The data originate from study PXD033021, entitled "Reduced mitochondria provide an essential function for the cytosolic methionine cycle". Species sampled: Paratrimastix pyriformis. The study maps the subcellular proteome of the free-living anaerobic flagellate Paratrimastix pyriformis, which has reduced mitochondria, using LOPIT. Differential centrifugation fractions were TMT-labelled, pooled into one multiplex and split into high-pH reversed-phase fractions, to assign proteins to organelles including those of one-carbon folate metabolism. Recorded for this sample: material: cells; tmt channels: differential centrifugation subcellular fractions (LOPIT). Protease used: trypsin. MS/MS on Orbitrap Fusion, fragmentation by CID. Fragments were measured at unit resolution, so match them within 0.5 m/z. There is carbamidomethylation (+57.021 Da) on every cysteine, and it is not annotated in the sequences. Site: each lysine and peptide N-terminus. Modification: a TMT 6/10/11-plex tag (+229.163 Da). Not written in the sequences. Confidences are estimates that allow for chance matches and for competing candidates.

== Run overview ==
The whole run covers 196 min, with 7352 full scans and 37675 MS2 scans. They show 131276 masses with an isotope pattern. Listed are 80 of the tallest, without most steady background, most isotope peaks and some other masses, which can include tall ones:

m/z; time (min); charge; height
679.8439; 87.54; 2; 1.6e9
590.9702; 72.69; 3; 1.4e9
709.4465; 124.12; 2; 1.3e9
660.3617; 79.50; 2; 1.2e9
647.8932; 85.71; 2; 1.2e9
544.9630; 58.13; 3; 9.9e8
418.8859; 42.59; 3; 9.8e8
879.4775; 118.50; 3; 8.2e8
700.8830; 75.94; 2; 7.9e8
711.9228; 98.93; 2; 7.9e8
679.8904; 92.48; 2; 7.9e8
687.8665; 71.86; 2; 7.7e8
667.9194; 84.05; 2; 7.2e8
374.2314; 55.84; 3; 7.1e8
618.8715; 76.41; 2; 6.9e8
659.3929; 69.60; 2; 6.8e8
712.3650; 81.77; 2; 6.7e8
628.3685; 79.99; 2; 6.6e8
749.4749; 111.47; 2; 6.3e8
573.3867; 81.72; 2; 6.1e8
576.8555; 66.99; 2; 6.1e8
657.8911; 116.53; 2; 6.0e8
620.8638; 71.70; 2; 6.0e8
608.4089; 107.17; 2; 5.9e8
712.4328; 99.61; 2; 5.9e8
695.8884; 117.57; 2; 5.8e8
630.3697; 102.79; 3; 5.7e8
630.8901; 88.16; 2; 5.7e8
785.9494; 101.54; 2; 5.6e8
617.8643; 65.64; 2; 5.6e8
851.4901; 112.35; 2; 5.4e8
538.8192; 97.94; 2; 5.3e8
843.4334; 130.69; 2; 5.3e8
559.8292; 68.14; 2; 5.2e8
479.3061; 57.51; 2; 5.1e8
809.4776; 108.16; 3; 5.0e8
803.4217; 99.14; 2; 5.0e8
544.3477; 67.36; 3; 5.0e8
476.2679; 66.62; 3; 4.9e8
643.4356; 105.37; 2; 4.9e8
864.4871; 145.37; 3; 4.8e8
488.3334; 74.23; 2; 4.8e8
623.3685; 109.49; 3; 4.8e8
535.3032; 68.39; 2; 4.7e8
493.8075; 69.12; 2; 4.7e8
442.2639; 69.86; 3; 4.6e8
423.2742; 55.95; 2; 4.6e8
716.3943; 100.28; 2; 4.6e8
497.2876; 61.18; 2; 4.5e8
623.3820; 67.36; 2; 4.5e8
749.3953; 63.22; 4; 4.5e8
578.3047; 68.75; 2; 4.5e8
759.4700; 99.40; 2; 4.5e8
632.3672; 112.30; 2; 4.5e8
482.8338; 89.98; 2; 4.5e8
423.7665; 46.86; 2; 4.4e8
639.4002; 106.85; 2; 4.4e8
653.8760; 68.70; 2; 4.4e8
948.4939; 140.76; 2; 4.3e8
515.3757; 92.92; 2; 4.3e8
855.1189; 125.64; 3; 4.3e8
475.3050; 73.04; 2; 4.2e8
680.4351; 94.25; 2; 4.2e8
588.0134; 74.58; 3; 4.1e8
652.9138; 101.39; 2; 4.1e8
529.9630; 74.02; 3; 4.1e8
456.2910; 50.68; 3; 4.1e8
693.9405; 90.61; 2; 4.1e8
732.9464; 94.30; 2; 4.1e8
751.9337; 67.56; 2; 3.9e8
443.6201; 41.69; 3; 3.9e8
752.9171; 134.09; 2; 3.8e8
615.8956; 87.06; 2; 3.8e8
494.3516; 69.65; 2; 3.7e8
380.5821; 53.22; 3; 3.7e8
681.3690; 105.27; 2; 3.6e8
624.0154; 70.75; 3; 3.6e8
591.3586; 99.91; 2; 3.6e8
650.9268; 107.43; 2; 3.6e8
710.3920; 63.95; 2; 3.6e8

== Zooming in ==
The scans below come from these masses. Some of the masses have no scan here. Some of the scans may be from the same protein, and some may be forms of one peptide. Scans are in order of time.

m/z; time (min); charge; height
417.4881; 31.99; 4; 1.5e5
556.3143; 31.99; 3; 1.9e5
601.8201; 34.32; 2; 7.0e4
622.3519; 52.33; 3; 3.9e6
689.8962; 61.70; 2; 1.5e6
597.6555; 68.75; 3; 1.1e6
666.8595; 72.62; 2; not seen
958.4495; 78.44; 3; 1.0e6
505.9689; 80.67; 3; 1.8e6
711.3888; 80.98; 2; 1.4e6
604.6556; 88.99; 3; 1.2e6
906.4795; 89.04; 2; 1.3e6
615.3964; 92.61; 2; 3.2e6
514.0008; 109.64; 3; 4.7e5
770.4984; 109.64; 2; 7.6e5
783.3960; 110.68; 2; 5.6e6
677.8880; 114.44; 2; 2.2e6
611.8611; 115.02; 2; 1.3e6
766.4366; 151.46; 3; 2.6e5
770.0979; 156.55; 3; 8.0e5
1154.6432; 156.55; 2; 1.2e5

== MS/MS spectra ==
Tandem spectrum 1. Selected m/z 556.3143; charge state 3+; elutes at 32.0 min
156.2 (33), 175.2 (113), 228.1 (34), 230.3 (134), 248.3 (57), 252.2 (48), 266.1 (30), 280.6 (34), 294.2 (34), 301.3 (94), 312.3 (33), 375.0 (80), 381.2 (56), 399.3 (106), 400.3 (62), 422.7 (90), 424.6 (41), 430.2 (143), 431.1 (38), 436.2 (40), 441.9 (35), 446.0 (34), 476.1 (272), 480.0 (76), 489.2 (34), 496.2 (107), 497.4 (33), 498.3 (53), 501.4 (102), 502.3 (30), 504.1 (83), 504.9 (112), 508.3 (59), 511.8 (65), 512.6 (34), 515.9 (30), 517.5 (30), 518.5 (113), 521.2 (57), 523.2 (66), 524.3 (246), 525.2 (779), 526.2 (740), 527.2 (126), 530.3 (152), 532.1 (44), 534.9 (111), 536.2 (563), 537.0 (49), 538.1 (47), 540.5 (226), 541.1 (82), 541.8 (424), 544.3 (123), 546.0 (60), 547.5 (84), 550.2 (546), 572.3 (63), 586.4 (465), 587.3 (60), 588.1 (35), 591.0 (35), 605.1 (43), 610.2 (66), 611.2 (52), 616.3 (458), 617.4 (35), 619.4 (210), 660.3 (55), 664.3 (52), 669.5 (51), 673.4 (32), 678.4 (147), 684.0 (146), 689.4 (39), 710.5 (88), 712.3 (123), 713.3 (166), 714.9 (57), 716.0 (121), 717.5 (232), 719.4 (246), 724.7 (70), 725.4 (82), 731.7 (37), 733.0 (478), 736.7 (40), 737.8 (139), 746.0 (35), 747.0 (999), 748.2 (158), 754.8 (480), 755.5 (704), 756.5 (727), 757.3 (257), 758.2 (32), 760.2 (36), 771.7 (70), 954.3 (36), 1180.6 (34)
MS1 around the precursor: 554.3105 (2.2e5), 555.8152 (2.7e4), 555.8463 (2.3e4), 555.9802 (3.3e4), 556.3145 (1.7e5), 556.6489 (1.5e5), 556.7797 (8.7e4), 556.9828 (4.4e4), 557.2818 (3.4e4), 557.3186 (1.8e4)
Call: AEGETPKPSHR
Confidence: firm
Marked peaks:
175.2 y_1 +R
312.3 y_2 +H
399.3 y_3 +S
496.2 y_4 +P
476.1 y_6^2 +PK
1180.6 y_8 +ET
591.0 y_8^2
619.4 y_9^2 +G
684.0 y_10^2 +E
301.3 b_1 +A
430.2 b_2 +E
616.3 b_4 +GE
717.5 b_5 +T
586.4 b_7^2 +PK
678.4 b_9^2 +PS
747.0 b_10^2 +H
294.2 y_2-18
381.2 y_3-18
550.2 p-18^3
431.1 b_2 13C
497.4 y_4 13C
617.4 b_4 13C

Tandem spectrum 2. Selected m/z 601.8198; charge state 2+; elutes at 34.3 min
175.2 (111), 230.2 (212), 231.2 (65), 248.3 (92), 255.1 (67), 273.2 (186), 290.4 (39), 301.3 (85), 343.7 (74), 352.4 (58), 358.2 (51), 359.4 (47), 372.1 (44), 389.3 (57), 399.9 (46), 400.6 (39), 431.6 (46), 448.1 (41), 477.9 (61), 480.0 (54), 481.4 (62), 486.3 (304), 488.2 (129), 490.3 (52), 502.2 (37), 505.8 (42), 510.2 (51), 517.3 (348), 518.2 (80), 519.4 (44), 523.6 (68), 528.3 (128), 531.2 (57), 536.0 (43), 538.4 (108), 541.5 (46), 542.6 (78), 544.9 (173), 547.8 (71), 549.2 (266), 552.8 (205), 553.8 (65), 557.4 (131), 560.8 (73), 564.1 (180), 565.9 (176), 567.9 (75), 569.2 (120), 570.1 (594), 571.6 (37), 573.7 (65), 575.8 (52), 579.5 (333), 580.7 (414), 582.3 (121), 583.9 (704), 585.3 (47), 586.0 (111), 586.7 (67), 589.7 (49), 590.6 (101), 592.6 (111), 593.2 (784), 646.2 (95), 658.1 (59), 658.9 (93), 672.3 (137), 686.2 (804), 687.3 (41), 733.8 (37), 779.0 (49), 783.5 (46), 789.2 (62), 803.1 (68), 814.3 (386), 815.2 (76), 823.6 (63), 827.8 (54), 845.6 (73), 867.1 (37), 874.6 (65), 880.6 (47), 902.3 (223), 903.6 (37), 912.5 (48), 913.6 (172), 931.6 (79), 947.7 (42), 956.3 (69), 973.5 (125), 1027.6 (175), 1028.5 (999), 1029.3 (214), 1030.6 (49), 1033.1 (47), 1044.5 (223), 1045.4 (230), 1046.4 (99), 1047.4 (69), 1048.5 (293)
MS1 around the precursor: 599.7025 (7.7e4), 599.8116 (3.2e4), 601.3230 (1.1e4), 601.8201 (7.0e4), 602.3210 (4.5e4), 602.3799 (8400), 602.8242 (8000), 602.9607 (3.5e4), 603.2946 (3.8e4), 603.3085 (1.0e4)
Call: AGQAEQVDR
Confidence: firm
Marked peaks:
175.2 y_1 +R
389.3 y_3 +VD
517.3 y_4 +Q
646.2 y_5 +E
902.3 y_8 +GQA
301.3 b_1 +A
358.2 b_2 +G
486.3 b_3 +Q
557.4 b_4 +A
686.2 b_5 +E
814.3 b_6 +Q
913.6 b_7 +V
1028.5 b_8 +D
372.1 y_3-17
273.2 a_1
593.2 p-18^2
518.2 y_4 13C
687.3 b_5 13C
815.2 b_6 13C
1029.3 b_8 13C

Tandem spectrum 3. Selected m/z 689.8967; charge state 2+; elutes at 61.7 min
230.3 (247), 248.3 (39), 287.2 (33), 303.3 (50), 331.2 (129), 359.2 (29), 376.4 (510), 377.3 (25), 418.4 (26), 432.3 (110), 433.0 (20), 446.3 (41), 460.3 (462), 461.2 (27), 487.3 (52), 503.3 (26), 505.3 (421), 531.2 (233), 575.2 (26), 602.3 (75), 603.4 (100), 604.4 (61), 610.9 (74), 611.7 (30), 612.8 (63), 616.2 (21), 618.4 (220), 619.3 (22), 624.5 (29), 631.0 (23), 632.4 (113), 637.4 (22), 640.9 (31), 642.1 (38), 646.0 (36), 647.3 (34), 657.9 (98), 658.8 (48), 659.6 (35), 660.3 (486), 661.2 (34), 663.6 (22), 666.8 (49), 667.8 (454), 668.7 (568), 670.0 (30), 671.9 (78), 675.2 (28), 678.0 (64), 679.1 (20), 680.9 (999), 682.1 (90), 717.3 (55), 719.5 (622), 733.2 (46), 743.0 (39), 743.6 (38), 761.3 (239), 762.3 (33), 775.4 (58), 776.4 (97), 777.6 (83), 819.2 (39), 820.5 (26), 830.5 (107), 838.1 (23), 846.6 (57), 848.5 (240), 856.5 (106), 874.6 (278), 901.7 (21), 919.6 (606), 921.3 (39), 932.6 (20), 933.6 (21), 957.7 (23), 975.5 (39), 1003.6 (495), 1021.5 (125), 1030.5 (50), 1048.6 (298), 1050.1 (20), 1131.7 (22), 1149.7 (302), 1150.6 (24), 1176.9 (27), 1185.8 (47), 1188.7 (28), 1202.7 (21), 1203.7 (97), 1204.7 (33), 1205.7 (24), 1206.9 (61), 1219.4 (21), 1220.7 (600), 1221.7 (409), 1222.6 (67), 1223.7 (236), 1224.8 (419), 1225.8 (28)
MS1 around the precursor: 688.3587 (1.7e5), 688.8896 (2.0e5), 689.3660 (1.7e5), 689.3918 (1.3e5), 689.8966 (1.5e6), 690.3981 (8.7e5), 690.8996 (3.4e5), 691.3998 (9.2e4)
Call: TEAETIEK
Confidence: firm
Marked peaks:
376.4 y_1 +K
505.3 y_2 +E
618.4 y_3 +I
719.5 y_4 +T
848.5 y_5 +E
919.6 y_6 +A
1048.6 y_7 +E
331.2 b_1 +T
460.3 b_2 +E
531.2 b_3 +A
660.3 b_4 +E
761.3 b_5 +T
874.6 b_6 +I
1003.6 b_7 +E
359.2 y_1-17
487.3 y_2-18
830.5 y_5-18
1030.5 y_7-18
856.5 b_6-18
303.3 a_1
432.3 a_2
503.3 a_3
680.9 p-18^2
377.3 y_1 13C
461.2 b_2 13C
619.3 y_3 13C
661.2 b_4 13C
762.3 b_5 13C

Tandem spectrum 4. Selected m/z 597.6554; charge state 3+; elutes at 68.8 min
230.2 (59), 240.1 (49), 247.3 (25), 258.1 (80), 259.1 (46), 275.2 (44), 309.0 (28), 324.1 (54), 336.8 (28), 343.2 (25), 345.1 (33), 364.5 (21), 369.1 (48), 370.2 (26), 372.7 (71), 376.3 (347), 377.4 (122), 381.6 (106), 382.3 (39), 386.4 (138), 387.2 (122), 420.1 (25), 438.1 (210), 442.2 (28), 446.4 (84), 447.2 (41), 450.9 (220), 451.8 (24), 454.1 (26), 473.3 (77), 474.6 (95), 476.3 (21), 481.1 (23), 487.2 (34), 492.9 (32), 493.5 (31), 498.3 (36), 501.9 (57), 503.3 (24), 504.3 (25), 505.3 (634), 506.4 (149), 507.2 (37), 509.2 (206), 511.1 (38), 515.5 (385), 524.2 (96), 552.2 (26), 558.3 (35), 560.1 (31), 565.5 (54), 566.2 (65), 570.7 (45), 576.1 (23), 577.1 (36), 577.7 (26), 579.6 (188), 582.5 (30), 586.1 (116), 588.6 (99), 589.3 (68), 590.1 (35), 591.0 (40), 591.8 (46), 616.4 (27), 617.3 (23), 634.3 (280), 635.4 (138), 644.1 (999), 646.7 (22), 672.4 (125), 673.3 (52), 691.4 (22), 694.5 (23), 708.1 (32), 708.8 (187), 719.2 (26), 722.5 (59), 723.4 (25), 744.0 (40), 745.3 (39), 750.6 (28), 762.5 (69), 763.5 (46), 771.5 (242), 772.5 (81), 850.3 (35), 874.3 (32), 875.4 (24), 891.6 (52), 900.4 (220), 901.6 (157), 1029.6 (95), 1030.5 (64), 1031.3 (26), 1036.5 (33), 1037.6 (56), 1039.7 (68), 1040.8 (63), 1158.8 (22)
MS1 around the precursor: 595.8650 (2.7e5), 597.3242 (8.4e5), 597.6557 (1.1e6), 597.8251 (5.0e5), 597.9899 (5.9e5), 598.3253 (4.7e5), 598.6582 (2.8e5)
Call: GGTLNVEEQEEK
Confidence: firm
Marked peaks:
376.3 y_1 +K
505.3 y_2 +E
634.3 y_3 +E
381.6 y_4^2 +Q
446.4 y_5^2 +E
558.3 b_4
672.4 b_5 +N
771.5 b_6 +V
386.4 b_6^2
900.4 b_7 +E
450.9 b_7^2
1029.6 b_8 +E
515.5 b_8^2
579.6 b_9^2 +Q
644.1 b_10^2 +E
708.8 b_11^2 +E
377.4 y_1 13C
506.4 y_2 13C
635.4 y_3 13C
673.3 b_5 13C
772.5 b_6 13C
901.6 b_7 13C
1030.5 b_8 13C

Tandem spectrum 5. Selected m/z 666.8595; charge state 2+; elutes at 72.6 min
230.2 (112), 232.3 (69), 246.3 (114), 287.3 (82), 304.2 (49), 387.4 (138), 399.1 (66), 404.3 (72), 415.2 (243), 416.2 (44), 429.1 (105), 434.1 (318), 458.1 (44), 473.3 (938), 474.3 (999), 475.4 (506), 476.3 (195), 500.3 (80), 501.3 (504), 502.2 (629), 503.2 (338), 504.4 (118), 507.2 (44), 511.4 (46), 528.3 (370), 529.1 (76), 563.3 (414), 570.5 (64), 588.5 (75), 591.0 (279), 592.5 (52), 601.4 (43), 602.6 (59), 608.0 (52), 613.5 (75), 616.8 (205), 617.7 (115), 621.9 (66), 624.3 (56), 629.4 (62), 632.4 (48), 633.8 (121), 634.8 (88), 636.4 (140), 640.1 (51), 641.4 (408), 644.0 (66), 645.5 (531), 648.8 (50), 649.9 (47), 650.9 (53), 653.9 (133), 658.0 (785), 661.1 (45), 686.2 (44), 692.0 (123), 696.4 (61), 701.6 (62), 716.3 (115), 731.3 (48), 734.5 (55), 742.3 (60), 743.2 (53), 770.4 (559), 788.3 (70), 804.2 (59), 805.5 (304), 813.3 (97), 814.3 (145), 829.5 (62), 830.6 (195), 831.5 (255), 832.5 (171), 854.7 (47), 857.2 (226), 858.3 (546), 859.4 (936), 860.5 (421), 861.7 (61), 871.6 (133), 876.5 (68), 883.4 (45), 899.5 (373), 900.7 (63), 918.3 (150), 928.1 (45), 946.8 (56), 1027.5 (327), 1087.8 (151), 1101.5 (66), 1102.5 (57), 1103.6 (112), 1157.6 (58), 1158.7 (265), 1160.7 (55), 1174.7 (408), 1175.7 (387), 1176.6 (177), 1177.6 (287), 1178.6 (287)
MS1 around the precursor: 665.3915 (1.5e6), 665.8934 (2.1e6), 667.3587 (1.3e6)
Call: GQILEEQMR
Confidence: firm
Marked peaks:
434.1 y_3 +QMR
563.3 y_4 +E
805.5 y_6 +LE
918.3 y_7 +I
287.3 b_1 +G
415.2 b_2 +Q
528.3 b_3 +I
641.4 b_4 +L
770.4 b_5 +E
899.5 b_6 +E
1027.5 b_7 +Q
1158.7 b_8 +M
788.3 y_6-17
511.4 b_3-17
624.3 b_4-17
387.4 a_2
500.3 a_3
658.0 p-18^2

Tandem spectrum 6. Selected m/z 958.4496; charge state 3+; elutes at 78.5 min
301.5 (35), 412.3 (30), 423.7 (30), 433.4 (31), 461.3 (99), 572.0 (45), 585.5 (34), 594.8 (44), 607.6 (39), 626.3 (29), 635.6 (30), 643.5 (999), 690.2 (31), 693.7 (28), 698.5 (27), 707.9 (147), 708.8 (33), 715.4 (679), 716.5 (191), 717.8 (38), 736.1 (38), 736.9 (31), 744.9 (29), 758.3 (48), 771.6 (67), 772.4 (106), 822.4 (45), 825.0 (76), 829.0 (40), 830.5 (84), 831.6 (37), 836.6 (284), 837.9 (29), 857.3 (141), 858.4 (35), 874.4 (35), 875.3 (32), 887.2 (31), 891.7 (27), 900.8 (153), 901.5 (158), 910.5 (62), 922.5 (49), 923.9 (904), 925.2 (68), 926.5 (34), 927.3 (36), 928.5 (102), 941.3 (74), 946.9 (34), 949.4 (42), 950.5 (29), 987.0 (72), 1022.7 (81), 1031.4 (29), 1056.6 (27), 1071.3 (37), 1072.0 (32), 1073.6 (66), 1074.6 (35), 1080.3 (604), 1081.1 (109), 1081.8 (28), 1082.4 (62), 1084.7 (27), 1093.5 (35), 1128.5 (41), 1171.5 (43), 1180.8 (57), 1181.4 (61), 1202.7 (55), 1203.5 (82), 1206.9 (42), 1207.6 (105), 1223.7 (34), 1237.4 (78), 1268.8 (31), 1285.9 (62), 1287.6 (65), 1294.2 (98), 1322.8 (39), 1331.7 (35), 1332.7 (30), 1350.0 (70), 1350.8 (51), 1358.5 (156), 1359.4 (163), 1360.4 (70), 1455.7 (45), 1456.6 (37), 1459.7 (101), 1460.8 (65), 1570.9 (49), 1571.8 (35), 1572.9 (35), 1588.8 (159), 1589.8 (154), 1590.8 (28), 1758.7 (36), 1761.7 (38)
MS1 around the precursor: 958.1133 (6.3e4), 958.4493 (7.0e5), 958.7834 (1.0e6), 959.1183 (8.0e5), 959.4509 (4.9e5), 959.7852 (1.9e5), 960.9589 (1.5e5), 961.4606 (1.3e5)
Call: ACPCRPQADEGAEEDGADSNLLIR
Confidence: firm
Marked peaks:
715.4 y_6
830.5 y_7 +D
901.5 y_8 +A
1073.6 y_10 +DG
1202.7 y_11 +E
1331.7 y_12 +E
1459.7 y_14 +GA
1588.8 y_15 +E
461.3 b_2 +AC
874.4 b_5 +PCR
643.5 b_9^2
707.9 b_10^2 +E
836.6 b_13^2 +GAE
900.8 b_14^2 +E
987.0 b_16^2 +DG
1022.7 b_17^2 +A
1080.3 b_18^2 +D
857.3 b_5-17
433.4 a_2
716.5 y_6 13C
831.6 y_7 13C
858.4 b_5-17 13C
1074.6 y_10 13C
1332.7 y_12 13C
1460.8 y_14 13C
1589.8 y_15 13C

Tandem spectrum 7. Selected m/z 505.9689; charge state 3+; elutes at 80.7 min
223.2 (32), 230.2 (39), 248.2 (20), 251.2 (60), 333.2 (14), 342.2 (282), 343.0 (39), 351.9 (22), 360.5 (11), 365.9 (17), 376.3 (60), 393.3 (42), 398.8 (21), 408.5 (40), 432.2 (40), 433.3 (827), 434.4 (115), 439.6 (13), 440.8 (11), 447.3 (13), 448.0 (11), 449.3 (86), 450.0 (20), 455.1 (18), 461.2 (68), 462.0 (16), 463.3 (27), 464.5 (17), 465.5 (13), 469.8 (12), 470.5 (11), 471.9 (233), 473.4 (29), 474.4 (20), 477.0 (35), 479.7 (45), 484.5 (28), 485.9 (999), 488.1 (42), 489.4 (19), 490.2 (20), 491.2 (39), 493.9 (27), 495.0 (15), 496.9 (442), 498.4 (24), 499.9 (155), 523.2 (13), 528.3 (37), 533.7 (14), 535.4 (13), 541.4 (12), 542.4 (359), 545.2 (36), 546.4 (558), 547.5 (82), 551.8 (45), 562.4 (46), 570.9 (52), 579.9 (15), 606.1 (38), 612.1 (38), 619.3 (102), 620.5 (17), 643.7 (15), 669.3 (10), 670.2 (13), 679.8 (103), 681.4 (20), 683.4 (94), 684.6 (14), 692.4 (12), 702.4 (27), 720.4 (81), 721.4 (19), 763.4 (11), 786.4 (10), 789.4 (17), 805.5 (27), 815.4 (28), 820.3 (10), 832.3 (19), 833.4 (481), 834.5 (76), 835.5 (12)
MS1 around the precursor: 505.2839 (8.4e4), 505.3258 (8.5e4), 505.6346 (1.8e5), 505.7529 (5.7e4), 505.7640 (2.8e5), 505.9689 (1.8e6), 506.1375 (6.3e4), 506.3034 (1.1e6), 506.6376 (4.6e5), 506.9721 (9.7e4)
Call: YPETLHLGK
Confidence: firm
Marked peaks:
376.3 y_1 +K
433.3 y_2 +G
546.4 y_3 +L
683.4 y_4 +H
342.2 y_4^2
398.8 y_5^2 +L
449.3 y_6^2 +T
393.3 b_1 +Y
619.3 b_3 +PE
720.4 b_4 +T
833.4 b_5 +L
485.9 b_6^2 +H
542.4 b_7^2 +L
570.9 b_8^2 +G
702.4 b_4-18
815.4 b_5-18
499.9 p-18^3
434.4 y_2 13C
547.5 y_3 13C
620.5 b_3 13C
684.6 y_4 13C
721.4 b_4 13C
834.5 b_5 13C

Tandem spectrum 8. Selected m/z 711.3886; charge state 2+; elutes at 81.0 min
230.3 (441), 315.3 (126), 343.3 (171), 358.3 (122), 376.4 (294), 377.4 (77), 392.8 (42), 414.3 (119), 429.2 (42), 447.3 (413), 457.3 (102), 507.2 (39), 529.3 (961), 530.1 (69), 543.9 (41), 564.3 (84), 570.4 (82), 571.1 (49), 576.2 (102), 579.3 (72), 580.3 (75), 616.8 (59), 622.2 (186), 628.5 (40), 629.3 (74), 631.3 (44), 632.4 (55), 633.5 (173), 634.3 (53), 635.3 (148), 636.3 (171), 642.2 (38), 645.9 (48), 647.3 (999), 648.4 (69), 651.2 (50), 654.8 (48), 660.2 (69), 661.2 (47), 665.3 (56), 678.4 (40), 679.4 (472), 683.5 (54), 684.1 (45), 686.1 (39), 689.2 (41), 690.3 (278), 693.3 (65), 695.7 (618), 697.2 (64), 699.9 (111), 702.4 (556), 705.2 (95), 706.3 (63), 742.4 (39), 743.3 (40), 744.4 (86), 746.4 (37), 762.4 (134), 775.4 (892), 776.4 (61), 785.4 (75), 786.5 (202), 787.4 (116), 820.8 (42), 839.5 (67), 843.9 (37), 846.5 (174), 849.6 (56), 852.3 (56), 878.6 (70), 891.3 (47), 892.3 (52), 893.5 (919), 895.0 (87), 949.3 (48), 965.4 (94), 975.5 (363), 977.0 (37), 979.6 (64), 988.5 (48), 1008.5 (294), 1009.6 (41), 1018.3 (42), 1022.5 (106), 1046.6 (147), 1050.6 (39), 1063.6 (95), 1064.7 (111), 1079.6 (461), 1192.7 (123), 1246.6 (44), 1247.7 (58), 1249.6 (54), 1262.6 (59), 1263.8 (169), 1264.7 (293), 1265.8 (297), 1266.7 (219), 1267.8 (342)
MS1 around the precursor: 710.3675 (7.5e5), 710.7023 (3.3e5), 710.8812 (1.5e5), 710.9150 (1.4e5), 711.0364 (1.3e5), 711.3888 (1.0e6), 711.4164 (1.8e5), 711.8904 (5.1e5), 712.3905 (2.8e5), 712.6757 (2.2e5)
Call: IADMDAEAK
Confidence: firm
Marked peaks:
376.4 y_1 +K
447.3 y_2 +A
576.2 y_3 +E
647.3 y_4 +A
762.4 y_5 +D
893.5 y_6 +M
1008.5 y_7 +D
1079.6 y_8 +A
343.3 b_1 +I
414.3 b_2 +A
529.3 b_3 +D
775.4 b_5 +MD
846.5 b_6 +A
975.5 b_7 +E
1046.6 b_8 +A
358.3 y_1-18
629.3 y_4-18
744.4 y_5-18
315.3 a_1
632.4 a_4
702.4 p-18^2
377.4 y_1 13C
530.1 b_3 13C
648.4 y_4 13C
776.4 b_5 13C
1009.6 y_7 13C

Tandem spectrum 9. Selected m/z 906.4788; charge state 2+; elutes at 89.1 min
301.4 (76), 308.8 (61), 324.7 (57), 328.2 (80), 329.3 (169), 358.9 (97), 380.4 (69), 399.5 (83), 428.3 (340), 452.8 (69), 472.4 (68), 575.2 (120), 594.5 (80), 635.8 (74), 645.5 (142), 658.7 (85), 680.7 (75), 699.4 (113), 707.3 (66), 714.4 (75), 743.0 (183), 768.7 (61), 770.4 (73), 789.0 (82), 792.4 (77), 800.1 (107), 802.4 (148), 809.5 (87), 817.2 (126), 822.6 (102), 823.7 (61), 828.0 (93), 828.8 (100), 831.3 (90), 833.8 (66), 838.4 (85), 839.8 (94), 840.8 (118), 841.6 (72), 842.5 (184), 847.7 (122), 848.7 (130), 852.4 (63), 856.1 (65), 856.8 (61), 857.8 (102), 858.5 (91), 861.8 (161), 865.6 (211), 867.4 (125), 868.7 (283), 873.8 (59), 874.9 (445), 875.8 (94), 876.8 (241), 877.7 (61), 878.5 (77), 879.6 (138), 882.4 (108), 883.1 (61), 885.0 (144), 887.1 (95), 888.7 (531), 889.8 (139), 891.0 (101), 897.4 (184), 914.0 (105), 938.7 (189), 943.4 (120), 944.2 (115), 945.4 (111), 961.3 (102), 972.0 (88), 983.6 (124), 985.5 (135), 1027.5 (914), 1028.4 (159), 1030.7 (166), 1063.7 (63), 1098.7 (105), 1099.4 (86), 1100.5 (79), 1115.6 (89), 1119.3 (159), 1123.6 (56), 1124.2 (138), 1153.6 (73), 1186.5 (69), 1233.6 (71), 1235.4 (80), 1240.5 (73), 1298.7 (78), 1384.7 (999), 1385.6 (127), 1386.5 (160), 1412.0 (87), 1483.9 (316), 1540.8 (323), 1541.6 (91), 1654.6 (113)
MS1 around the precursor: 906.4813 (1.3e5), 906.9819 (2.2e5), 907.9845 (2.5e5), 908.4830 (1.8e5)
Call: VVPTAGLACPSEEPR
Confidence: good
Marked peaks:
714.4 y_6
1115.6 y_10
1384.7 y_13 +PTA
1483.9 y_14 +V
329.3 b_1 +V
428.3 b_2 +V
938.7 b_8
1098.7 b_9 +C
1540.8 b_13
301.4 a_1
897.4 p-18^2
1385.6 y_13 13C

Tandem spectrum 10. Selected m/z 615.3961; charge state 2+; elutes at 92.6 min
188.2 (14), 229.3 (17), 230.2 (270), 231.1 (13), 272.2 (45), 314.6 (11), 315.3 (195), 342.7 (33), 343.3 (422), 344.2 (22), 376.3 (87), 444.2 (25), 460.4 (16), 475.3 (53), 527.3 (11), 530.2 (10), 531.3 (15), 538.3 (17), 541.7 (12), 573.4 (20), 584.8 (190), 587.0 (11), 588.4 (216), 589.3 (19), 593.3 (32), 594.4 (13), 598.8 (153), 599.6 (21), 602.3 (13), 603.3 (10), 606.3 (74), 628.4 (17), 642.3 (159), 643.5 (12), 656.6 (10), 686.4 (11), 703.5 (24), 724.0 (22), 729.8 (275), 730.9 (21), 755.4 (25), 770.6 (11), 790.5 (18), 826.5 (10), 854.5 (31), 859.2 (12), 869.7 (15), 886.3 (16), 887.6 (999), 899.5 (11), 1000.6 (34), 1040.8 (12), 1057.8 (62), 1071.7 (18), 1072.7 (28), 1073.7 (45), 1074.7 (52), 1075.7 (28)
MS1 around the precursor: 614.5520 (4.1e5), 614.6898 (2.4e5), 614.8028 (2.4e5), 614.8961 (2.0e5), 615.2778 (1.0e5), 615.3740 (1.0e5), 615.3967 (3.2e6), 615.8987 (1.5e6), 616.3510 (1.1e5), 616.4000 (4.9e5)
Call: IPSDIVK
Confidence: tentative
Other contenders: IPSDLVK - tentative
The sequence fits with Ile and with Leu.
Marked peaks under the best match:
376.3 y_1 +K
475.3 y_2 +V
588.4 y_3 +I
703.5 y_4 +D
887.6 y_6 +PS
444.2 y_6^2
343.3 b_1 +I
642.3 b_4 +PSD
755.4 b_5 +I
854.5 b_6 +V
315.3 a_1
606.3 p-18^2
589.3 y_3 13C
643.5 b_4 13C

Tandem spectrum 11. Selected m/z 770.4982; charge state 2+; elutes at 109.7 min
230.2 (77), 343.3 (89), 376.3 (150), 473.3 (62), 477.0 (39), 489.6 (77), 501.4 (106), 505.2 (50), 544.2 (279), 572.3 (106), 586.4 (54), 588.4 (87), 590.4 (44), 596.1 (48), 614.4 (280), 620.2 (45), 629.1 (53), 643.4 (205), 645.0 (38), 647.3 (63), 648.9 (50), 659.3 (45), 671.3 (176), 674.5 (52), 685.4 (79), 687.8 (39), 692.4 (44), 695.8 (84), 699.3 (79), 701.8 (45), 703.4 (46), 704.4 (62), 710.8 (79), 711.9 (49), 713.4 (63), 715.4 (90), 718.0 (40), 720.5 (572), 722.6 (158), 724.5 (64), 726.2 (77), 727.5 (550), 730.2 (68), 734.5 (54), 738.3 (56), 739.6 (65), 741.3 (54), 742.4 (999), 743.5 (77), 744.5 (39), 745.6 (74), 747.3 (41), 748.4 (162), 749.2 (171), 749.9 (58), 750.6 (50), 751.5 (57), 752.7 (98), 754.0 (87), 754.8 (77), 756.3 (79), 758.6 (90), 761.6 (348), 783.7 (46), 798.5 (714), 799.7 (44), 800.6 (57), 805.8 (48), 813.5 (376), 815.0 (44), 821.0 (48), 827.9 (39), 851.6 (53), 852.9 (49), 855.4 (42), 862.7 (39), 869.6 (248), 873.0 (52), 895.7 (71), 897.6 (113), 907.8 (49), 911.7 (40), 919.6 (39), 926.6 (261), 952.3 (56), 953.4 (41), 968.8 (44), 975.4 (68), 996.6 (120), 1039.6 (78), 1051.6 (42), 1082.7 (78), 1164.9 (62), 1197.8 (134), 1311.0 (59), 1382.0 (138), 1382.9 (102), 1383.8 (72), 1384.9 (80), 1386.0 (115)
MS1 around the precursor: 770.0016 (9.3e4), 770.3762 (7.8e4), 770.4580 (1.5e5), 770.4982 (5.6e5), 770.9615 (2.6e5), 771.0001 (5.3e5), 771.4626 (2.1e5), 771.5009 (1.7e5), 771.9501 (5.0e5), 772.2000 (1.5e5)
Call: IGTLLAPTPAK
Confidence: firm
Marked peaks:
376.3 y_1 +K
544.2 y_3 +PA
742.4 y_5 +PT
813.5 y_6 +A
926.6 y_7 +L
1039.6 y_8 +L
1197.8 y_10 +GT
343.3 b_1 +I
501.4 b_3 +GT
614.4 b_4 +L
727.5 b_5 +L
798.5 b_6 +A
996.6 b_8 +PT
724.5 y_5-18
473.3 a_3
586.4 a_4
761.6 p-18^2
743.5 y_5 13C

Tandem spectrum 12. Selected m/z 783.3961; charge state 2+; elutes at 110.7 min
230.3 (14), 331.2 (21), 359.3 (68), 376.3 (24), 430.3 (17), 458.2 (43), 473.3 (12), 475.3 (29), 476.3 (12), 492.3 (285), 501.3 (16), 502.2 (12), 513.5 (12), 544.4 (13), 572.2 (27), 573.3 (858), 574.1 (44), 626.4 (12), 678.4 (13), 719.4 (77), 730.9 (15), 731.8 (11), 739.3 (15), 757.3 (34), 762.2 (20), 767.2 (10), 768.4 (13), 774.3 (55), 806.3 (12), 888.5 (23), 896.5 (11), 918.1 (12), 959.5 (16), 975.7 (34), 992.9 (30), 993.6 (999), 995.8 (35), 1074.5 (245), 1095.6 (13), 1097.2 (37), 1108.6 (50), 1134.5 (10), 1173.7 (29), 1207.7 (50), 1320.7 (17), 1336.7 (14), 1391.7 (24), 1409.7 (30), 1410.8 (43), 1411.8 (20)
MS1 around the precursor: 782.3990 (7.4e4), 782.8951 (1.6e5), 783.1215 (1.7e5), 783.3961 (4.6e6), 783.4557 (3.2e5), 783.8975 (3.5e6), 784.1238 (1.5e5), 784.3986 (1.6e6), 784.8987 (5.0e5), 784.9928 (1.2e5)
Call: EVDPSMADVFAR
Confidence: firm
Marked peaks:
492.3 y_4
993.6 y_9
1108.6 y_10 +D
1207.7 y_11 +V
359.3 b_1 +E
458.2 b_2 +V
573.3 b_3 +D
888.5 b_6 +PSM
959.5 b_7 +A
1074.5 b_8 +D
1173.7 b_9 +V
1320.7 b_10 +F
1391.7 b_11 +A
376.3 y_3-17
475.3 y_4-17
331.2 a_1
430.3 a_2
476.3 y_4-17 13C
574.1 b_3 13C

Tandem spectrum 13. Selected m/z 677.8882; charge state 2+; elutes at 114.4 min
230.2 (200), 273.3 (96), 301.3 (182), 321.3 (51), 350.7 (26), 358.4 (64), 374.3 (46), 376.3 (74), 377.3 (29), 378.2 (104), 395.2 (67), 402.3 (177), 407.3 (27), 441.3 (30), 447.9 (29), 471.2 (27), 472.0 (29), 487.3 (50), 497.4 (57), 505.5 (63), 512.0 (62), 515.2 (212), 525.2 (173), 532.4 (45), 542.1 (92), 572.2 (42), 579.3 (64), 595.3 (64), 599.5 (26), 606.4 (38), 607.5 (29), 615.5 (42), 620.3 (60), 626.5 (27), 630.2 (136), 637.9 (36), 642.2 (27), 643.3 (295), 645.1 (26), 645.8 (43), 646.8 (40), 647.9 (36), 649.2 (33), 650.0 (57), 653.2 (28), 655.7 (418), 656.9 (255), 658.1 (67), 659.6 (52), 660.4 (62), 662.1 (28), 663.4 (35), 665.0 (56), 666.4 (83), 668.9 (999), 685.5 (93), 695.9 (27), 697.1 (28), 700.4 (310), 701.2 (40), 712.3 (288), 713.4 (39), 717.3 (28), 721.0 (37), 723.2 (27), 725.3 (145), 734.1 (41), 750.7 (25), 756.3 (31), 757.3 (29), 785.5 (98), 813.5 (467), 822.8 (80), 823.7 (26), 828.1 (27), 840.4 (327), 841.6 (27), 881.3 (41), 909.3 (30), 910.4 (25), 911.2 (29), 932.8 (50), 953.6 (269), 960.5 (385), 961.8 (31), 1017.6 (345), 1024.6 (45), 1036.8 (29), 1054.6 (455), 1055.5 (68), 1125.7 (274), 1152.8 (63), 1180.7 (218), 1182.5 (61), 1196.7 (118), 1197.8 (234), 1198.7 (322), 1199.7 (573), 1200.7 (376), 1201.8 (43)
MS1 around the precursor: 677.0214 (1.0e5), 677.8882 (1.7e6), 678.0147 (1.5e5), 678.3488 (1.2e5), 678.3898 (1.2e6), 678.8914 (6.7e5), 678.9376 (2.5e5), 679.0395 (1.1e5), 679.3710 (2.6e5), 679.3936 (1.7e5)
Call: ATLQGLFGYR
Confidence: firm
Marked peaks:
395.2 y_3 +GYR
542.1 y_4 +F
712.3 y_6 +GL
840.4 y_7 +Q
953.6 y_8 +L
1054.6 y_9 +T
301.3 b_1 +A
402.3 b_2 +T
515.2 b_3 +L
643.3 b_4 +Q
700.4 b_5 +G
813.5 b_6 +L
960.5 b_7 +F
1017.6 b_8 +G
1180.7 b_9 +Y
378.2 y_3-17
525.2 y_4-17
497.4 b_3-18
626.5 b_4-17
273.3 a_1
374.3 a_2
487.3 a_3
785.5 a_6
668.9 p-18^2
701.2 b_5 13C
713.4 y_6 13C
1055.5 y_9 13C

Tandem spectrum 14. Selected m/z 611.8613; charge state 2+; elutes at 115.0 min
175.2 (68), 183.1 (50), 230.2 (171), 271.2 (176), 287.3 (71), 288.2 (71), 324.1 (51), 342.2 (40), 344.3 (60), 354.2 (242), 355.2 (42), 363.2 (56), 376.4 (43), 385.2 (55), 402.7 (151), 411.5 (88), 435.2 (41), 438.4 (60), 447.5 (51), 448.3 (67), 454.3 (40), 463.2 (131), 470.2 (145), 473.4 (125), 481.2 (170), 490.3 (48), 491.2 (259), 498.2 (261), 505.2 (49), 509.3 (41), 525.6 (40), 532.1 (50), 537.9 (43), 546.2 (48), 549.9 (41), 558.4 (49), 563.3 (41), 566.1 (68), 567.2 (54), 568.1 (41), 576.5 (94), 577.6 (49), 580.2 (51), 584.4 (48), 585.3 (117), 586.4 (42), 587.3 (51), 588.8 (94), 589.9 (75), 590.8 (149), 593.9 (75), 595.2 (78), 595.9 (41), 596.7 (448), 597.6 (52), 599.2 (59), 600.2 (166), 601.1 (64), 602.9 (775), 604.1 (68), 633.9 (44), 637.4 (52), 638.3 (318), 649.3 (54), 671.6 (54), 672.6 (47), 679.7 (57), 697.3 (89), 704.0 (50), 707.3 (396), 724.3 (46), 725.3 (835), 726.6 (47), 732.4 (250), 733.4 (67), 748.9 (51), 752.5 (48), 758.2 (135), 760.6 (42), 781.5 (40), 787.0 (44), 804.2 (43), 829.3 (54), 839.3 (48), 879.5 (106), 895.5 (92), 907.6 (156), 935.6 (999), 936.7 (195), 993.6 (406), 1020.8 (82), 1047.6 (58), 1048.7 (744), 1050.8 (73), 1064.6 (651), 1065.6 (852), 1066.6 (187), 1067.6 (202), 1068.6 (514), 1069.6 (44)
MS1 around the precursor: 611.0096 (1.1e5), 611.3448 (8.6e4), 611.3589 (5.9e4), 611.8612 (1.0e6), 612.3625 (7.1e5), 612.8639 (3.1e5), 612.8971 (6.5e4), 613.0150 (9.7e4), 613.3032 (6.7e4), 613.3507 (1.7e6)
Call: GGFFSPILR
Confidence: firm
Marked peaks:
175.2 y_1 +R
288.2 y_2 +L
498.2 y_4 +PI
585.3 y_5 +S
732.4 y_6 +F
879.5 y_7 +F
287.3 b_1 +G
344.3 b_2 +G
491.2 b_3 +F
638.3 b_4 +F
725.3 b_5 +S
935.6 b_7 +PI
1048.7 b_8 +L
271.2 y_2-17
481.2 y_4-17
473.4 b_3-18
707.3 b_5-18
463.2 a_3
697.3 a_5
602.9 p-18^2
586.4 y_5 13C
733.4 y_6 13C

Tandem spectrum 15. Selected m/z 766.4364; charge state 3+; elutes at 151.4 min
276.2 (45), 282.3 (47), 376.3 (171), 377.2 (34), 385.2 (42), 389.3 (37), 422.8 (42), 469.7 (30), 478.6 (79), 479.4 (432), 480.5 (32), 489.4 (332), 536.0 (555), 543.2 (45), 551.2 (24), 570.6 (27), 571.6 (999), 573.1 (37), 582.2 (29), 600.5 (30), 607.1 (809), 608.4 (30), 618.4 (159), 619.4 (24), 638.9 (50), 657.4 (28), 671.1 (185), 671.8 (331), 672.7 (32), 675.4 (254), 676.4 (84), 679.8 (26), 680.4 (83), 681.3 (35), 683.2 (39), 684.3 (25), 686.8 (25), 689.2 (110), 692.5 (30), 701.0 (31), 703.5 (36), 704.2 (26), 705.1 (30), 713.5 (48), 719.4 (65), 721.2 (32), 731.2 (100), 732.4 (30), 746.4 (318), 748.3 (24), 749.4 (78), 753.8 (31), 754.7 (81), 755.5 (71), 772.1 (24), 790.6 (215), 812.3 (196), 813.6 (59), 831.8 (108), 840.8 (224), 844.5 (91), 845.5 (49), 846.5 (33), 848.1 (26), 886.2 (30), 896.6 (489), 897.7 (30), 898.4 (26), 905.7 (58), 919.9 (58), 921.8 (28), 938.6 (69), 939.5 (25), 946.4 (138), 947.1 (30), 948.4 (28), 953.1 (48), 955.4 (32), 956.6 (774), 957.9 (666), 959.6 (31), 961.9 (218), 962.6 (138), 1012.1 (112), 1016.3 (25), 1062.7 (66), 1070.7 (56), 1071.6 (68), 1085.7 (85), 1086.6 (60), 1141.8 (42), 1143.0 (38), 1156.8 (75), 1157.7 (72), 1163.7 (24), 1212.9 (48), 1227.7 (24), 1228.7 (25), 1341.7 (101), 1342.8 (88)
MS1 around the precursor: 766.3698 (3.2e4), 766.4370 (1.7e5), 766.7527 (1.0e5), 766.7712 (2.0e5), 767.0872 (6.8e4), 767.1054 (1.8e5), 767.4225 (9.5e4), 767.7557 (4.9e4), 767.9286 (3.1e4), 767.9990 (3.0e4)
Call: DSEAVLILAAEPLAGGTALTR
Confidence: firm
Marked peaks:
276.2 y_2 +TR
389.3 y_3 +L
618.4 y_6 +GTA
675.4 y_7 +G
746.4 y_8 +A
956.6 y_10 +PL
1085.7 y_11 +E
1156.8 y_12 +A
1227.7 y_13 +A
671.1 y_14^2 +L
844.5 b_6
1070.7 b_8 +IL
536.0 b_8^2
1141.8 b_9 +A
571.6 b_9^2
607.1 b_10^2 +A
1341.7 b_11 +E
671.8 b_11^2
812.3 b_14^2 +PLA
840.8 b_15^2 +G
1012.1 b_19^2
657.4 y_7-18
619.4 y_6 13C
676.4 y_7 13C
845.5 b_6 13C
1086.6 y_11 13C
1143.0 b_9 13C
1342.8 b_11 13C

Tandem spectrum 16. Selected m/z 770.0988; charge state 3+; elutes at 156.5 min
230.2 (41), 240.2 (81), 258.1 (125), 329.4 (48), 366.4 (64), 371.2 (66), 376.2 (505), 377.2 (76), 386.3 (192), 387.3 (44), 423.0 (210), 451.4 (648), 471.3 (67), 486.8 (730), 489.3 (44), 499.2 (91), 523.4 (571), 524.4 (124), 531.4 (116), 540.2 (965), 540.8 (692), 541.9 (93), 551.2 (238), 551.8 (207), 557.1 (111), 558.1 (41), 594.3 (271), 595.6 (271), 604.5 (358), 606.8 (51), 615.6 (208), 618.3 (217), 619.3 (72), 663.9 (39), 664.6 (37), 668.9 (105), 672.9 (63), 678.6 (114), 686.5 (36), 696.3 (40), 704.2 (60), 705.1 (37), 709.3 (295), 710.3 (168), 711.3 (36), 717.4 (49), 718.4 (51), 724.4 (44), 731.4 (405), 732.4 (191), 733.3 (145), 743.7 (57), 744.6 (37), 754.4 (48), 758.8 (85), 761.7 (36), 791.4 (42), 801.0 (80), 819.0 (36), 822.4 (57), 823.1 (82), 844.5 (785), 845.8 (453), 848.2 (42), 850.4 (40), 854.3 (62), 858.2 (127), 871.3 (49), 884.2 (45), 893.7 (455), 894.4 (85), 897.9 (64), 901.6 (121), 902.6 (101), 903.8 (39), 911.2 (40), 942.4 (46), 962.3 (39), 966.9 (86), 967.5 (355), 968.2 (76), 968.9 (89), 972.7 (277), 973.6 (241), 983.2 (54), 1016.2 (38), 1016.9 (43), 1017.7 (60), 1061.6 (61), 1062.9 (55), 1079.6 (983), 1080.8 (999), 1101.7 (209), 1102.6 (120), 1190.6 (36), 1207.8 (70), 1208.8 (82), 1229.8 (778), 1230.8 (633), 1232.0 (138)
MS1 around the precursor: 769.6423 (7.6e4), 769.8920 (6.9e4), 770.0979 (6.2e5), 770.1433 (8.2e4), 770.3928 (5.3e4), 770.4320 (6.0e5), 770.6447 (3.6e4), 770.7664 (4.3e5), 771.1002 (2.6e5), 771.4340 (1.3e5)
Call: GIAFLIGAEQPCLDAFK
Confidence: firm
Marked peaks:
376.2 y_1 +K
523.4 y_2 +F
594.3 y_3 +A
709.3 y_4 +D
822.4 y_5 +L
1079.6 y_7 +PC
540.2 y_7^2
1207.8 y_8 +Q
604.5 y_8^2
668.9 y_9^2 +E
845.8 y_13^2
471.3 b_3 +GIA
618.3 b_4 +F
731.4 b_5 +L
844.5 b_6 +I
423.0 b_6^2
901.6 b_7 +G
451.4 b_7^2
972.7 b_8 +A
486.8 b_8^2
1101.7 b_9 +E
551.2 b_9^2
1229.8 b_10 +Q
615.6 b_10^2
663.9 b_11^2 +P
858.2 b_14^2 +CLD
893.7 b_15^2 +A
966.9 b_16^2 +F
1061.6 y_7-18
377.2 y_1 13C
524.4 y_2 13C
619.3 b_4 13C
710.3 y_4 13C
732.4 b_5 13C
1102.6 b_9 13C
1230.8 b_10 13C

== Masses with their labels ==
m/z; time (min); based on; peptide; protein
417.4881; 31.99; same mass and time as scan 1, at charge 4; AEGETPKPSHR; FMP27/BLTP2/Hobbit GFWDK motif-containing RBG unit domain-containing protein (A0ABQ8UFG2)
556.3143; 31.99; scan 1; AEGETPKPSHR; FMP27/BLTP2/Hobbit GFWDK motif-containing RBG unit domain-containing protein (A0ABQ8UFG2)
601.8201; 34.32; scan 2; AGQAEQVDR; FMP27/BLTP2/Hobbit GFWDK motif-containing RBG unit domain-containing protein (A0ABQ8UFG2)
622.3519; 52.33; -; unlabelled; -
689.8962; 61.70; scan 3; TEAETIEK; FMP27/BLTP2/Hobbit GFWDK motif-containing RBG unit domain-containing protein (A0ABQ8UFG2)
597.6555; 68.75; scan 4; GGTLNVEEQEEK; FMP27/BLTP2/Hobbit GFWDK motif-containing RBG unit domain-containing protein (A0ABQ8UFG2)
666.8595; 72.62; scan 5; GQILEEQMR; FMP27/BLTP2/Hobbit GFWDK motif-containing RBG unit domain-containing protein (A0ABQ8UFG2)
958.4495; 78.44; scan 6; ACPCRPQADEGAEEDGADSNLLIR; FMP27/BLTP2/Hobbit GFWDK motif-containing RBG unit domain-containing protein (A0ABQ8UFG2)
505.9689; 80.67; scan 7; YPETLHLGK; FMP27/BLTP2/Hobbit GFWDK motif-containing RBG unit domain-containing protein (A0ABQ8UFG2)
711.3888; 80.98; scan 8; IADMDAEAK; Viral life cyclerelated protein (A0ABQ8UIS8)
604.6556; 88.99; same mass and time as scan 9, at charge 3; VVPTAGLACPSEEPR; FMP27/BLTP2/Hobbit GFWDK motif-containing RBG unit domain-containing protein (A0ABQ8UFG2)
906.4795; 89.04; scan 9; VVPTAGLACPSEEPR; FMP27/BLTP2/Hobbit GFWDK motif-containing RBG unit domain-containing protein (A0ABQ8UFG2)
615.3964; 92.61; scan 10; IPSDIVK (I or L uncertain); Ubiquitin-conjugating enzyme (A0ABQ8ULJ2)
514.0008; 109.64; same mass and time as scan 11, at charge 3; IGTLLAPTPAK; FMP27/BLTP2/Hobbit GFWDK motif-containing RBG unit domain-containing protein (A0ABQ8UFG2)
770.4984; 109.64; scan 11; IGTLLAPTPAK; FMP27/BLTP2/Hobbit GFWDK motif-containing RBG unit domain-containing protein (A0ABQ8UFG2)
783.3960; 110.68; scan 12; EVDPSMADVFAR; Viral life cyclerelated protein (A0ABQ8UIS8)
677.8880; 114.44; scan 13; ATLQGLFGYR; Viral life cyclerelated protein (A0ABQ8UIS8)
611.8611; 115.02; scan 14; GGFFSPILR; FMP27/BLTP2/Hobbit GFWDK motif-containing RBG unit domain-containing protein (A0ABQ8UFG2)
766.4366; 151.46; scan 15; DSEAVLILAAEPLAGGTALTR; Ubiquitin-conjugating enzyme (A0ABQ8ULJ2)
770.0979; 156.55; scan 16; GIAFLIGAEQPCLDAFK; FMP27/BLTP2/Hobbit GFWDK motif-containing RBG unit domain-containing protein (A0ABQ8UFG2)
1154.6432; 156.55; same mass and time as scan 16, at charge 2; GIAFLIGAEQPCLDAFK; FMP27/BLTP2/Hobbit GFWDK motif-containing RBG unit domain-containing protein (A0ABQ8UFG2)

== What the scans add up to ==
- Scans 1, 2, 3, 4, 5, 6, 7, 9, 11, 14 and 16: 11 peptides of FMP27/BLTP2/Hobbit GFWDK motif-containing RBG unit domain-containing protein (PAPYR_8080, A0ABQ8UFG2). These scans cover residues 845-855, 1132-1140, 1227-1235, 1239-1247, 1424-1440, 1632-1655, 2027-2037, 2256-2270, 2526-2534, 2597-2604 and 2974-2985 of its 3134 residues.
- Scans 8, 12 and 13: 3 peptides of Viral life cyclerelated protein (PAPYR_4930, A0ABQ8UIS8). These scans cover residues 124-133, 440-451 and 763-771 of its 1254 residues.
- Scans 10 and 15: 2 peptides of Ubiquitin-conjugating enzyme (PAPYR_3778, A0ABQ8ULJ2). These scans cover residues 66-72 and 1088-1108 of its 2062 residues.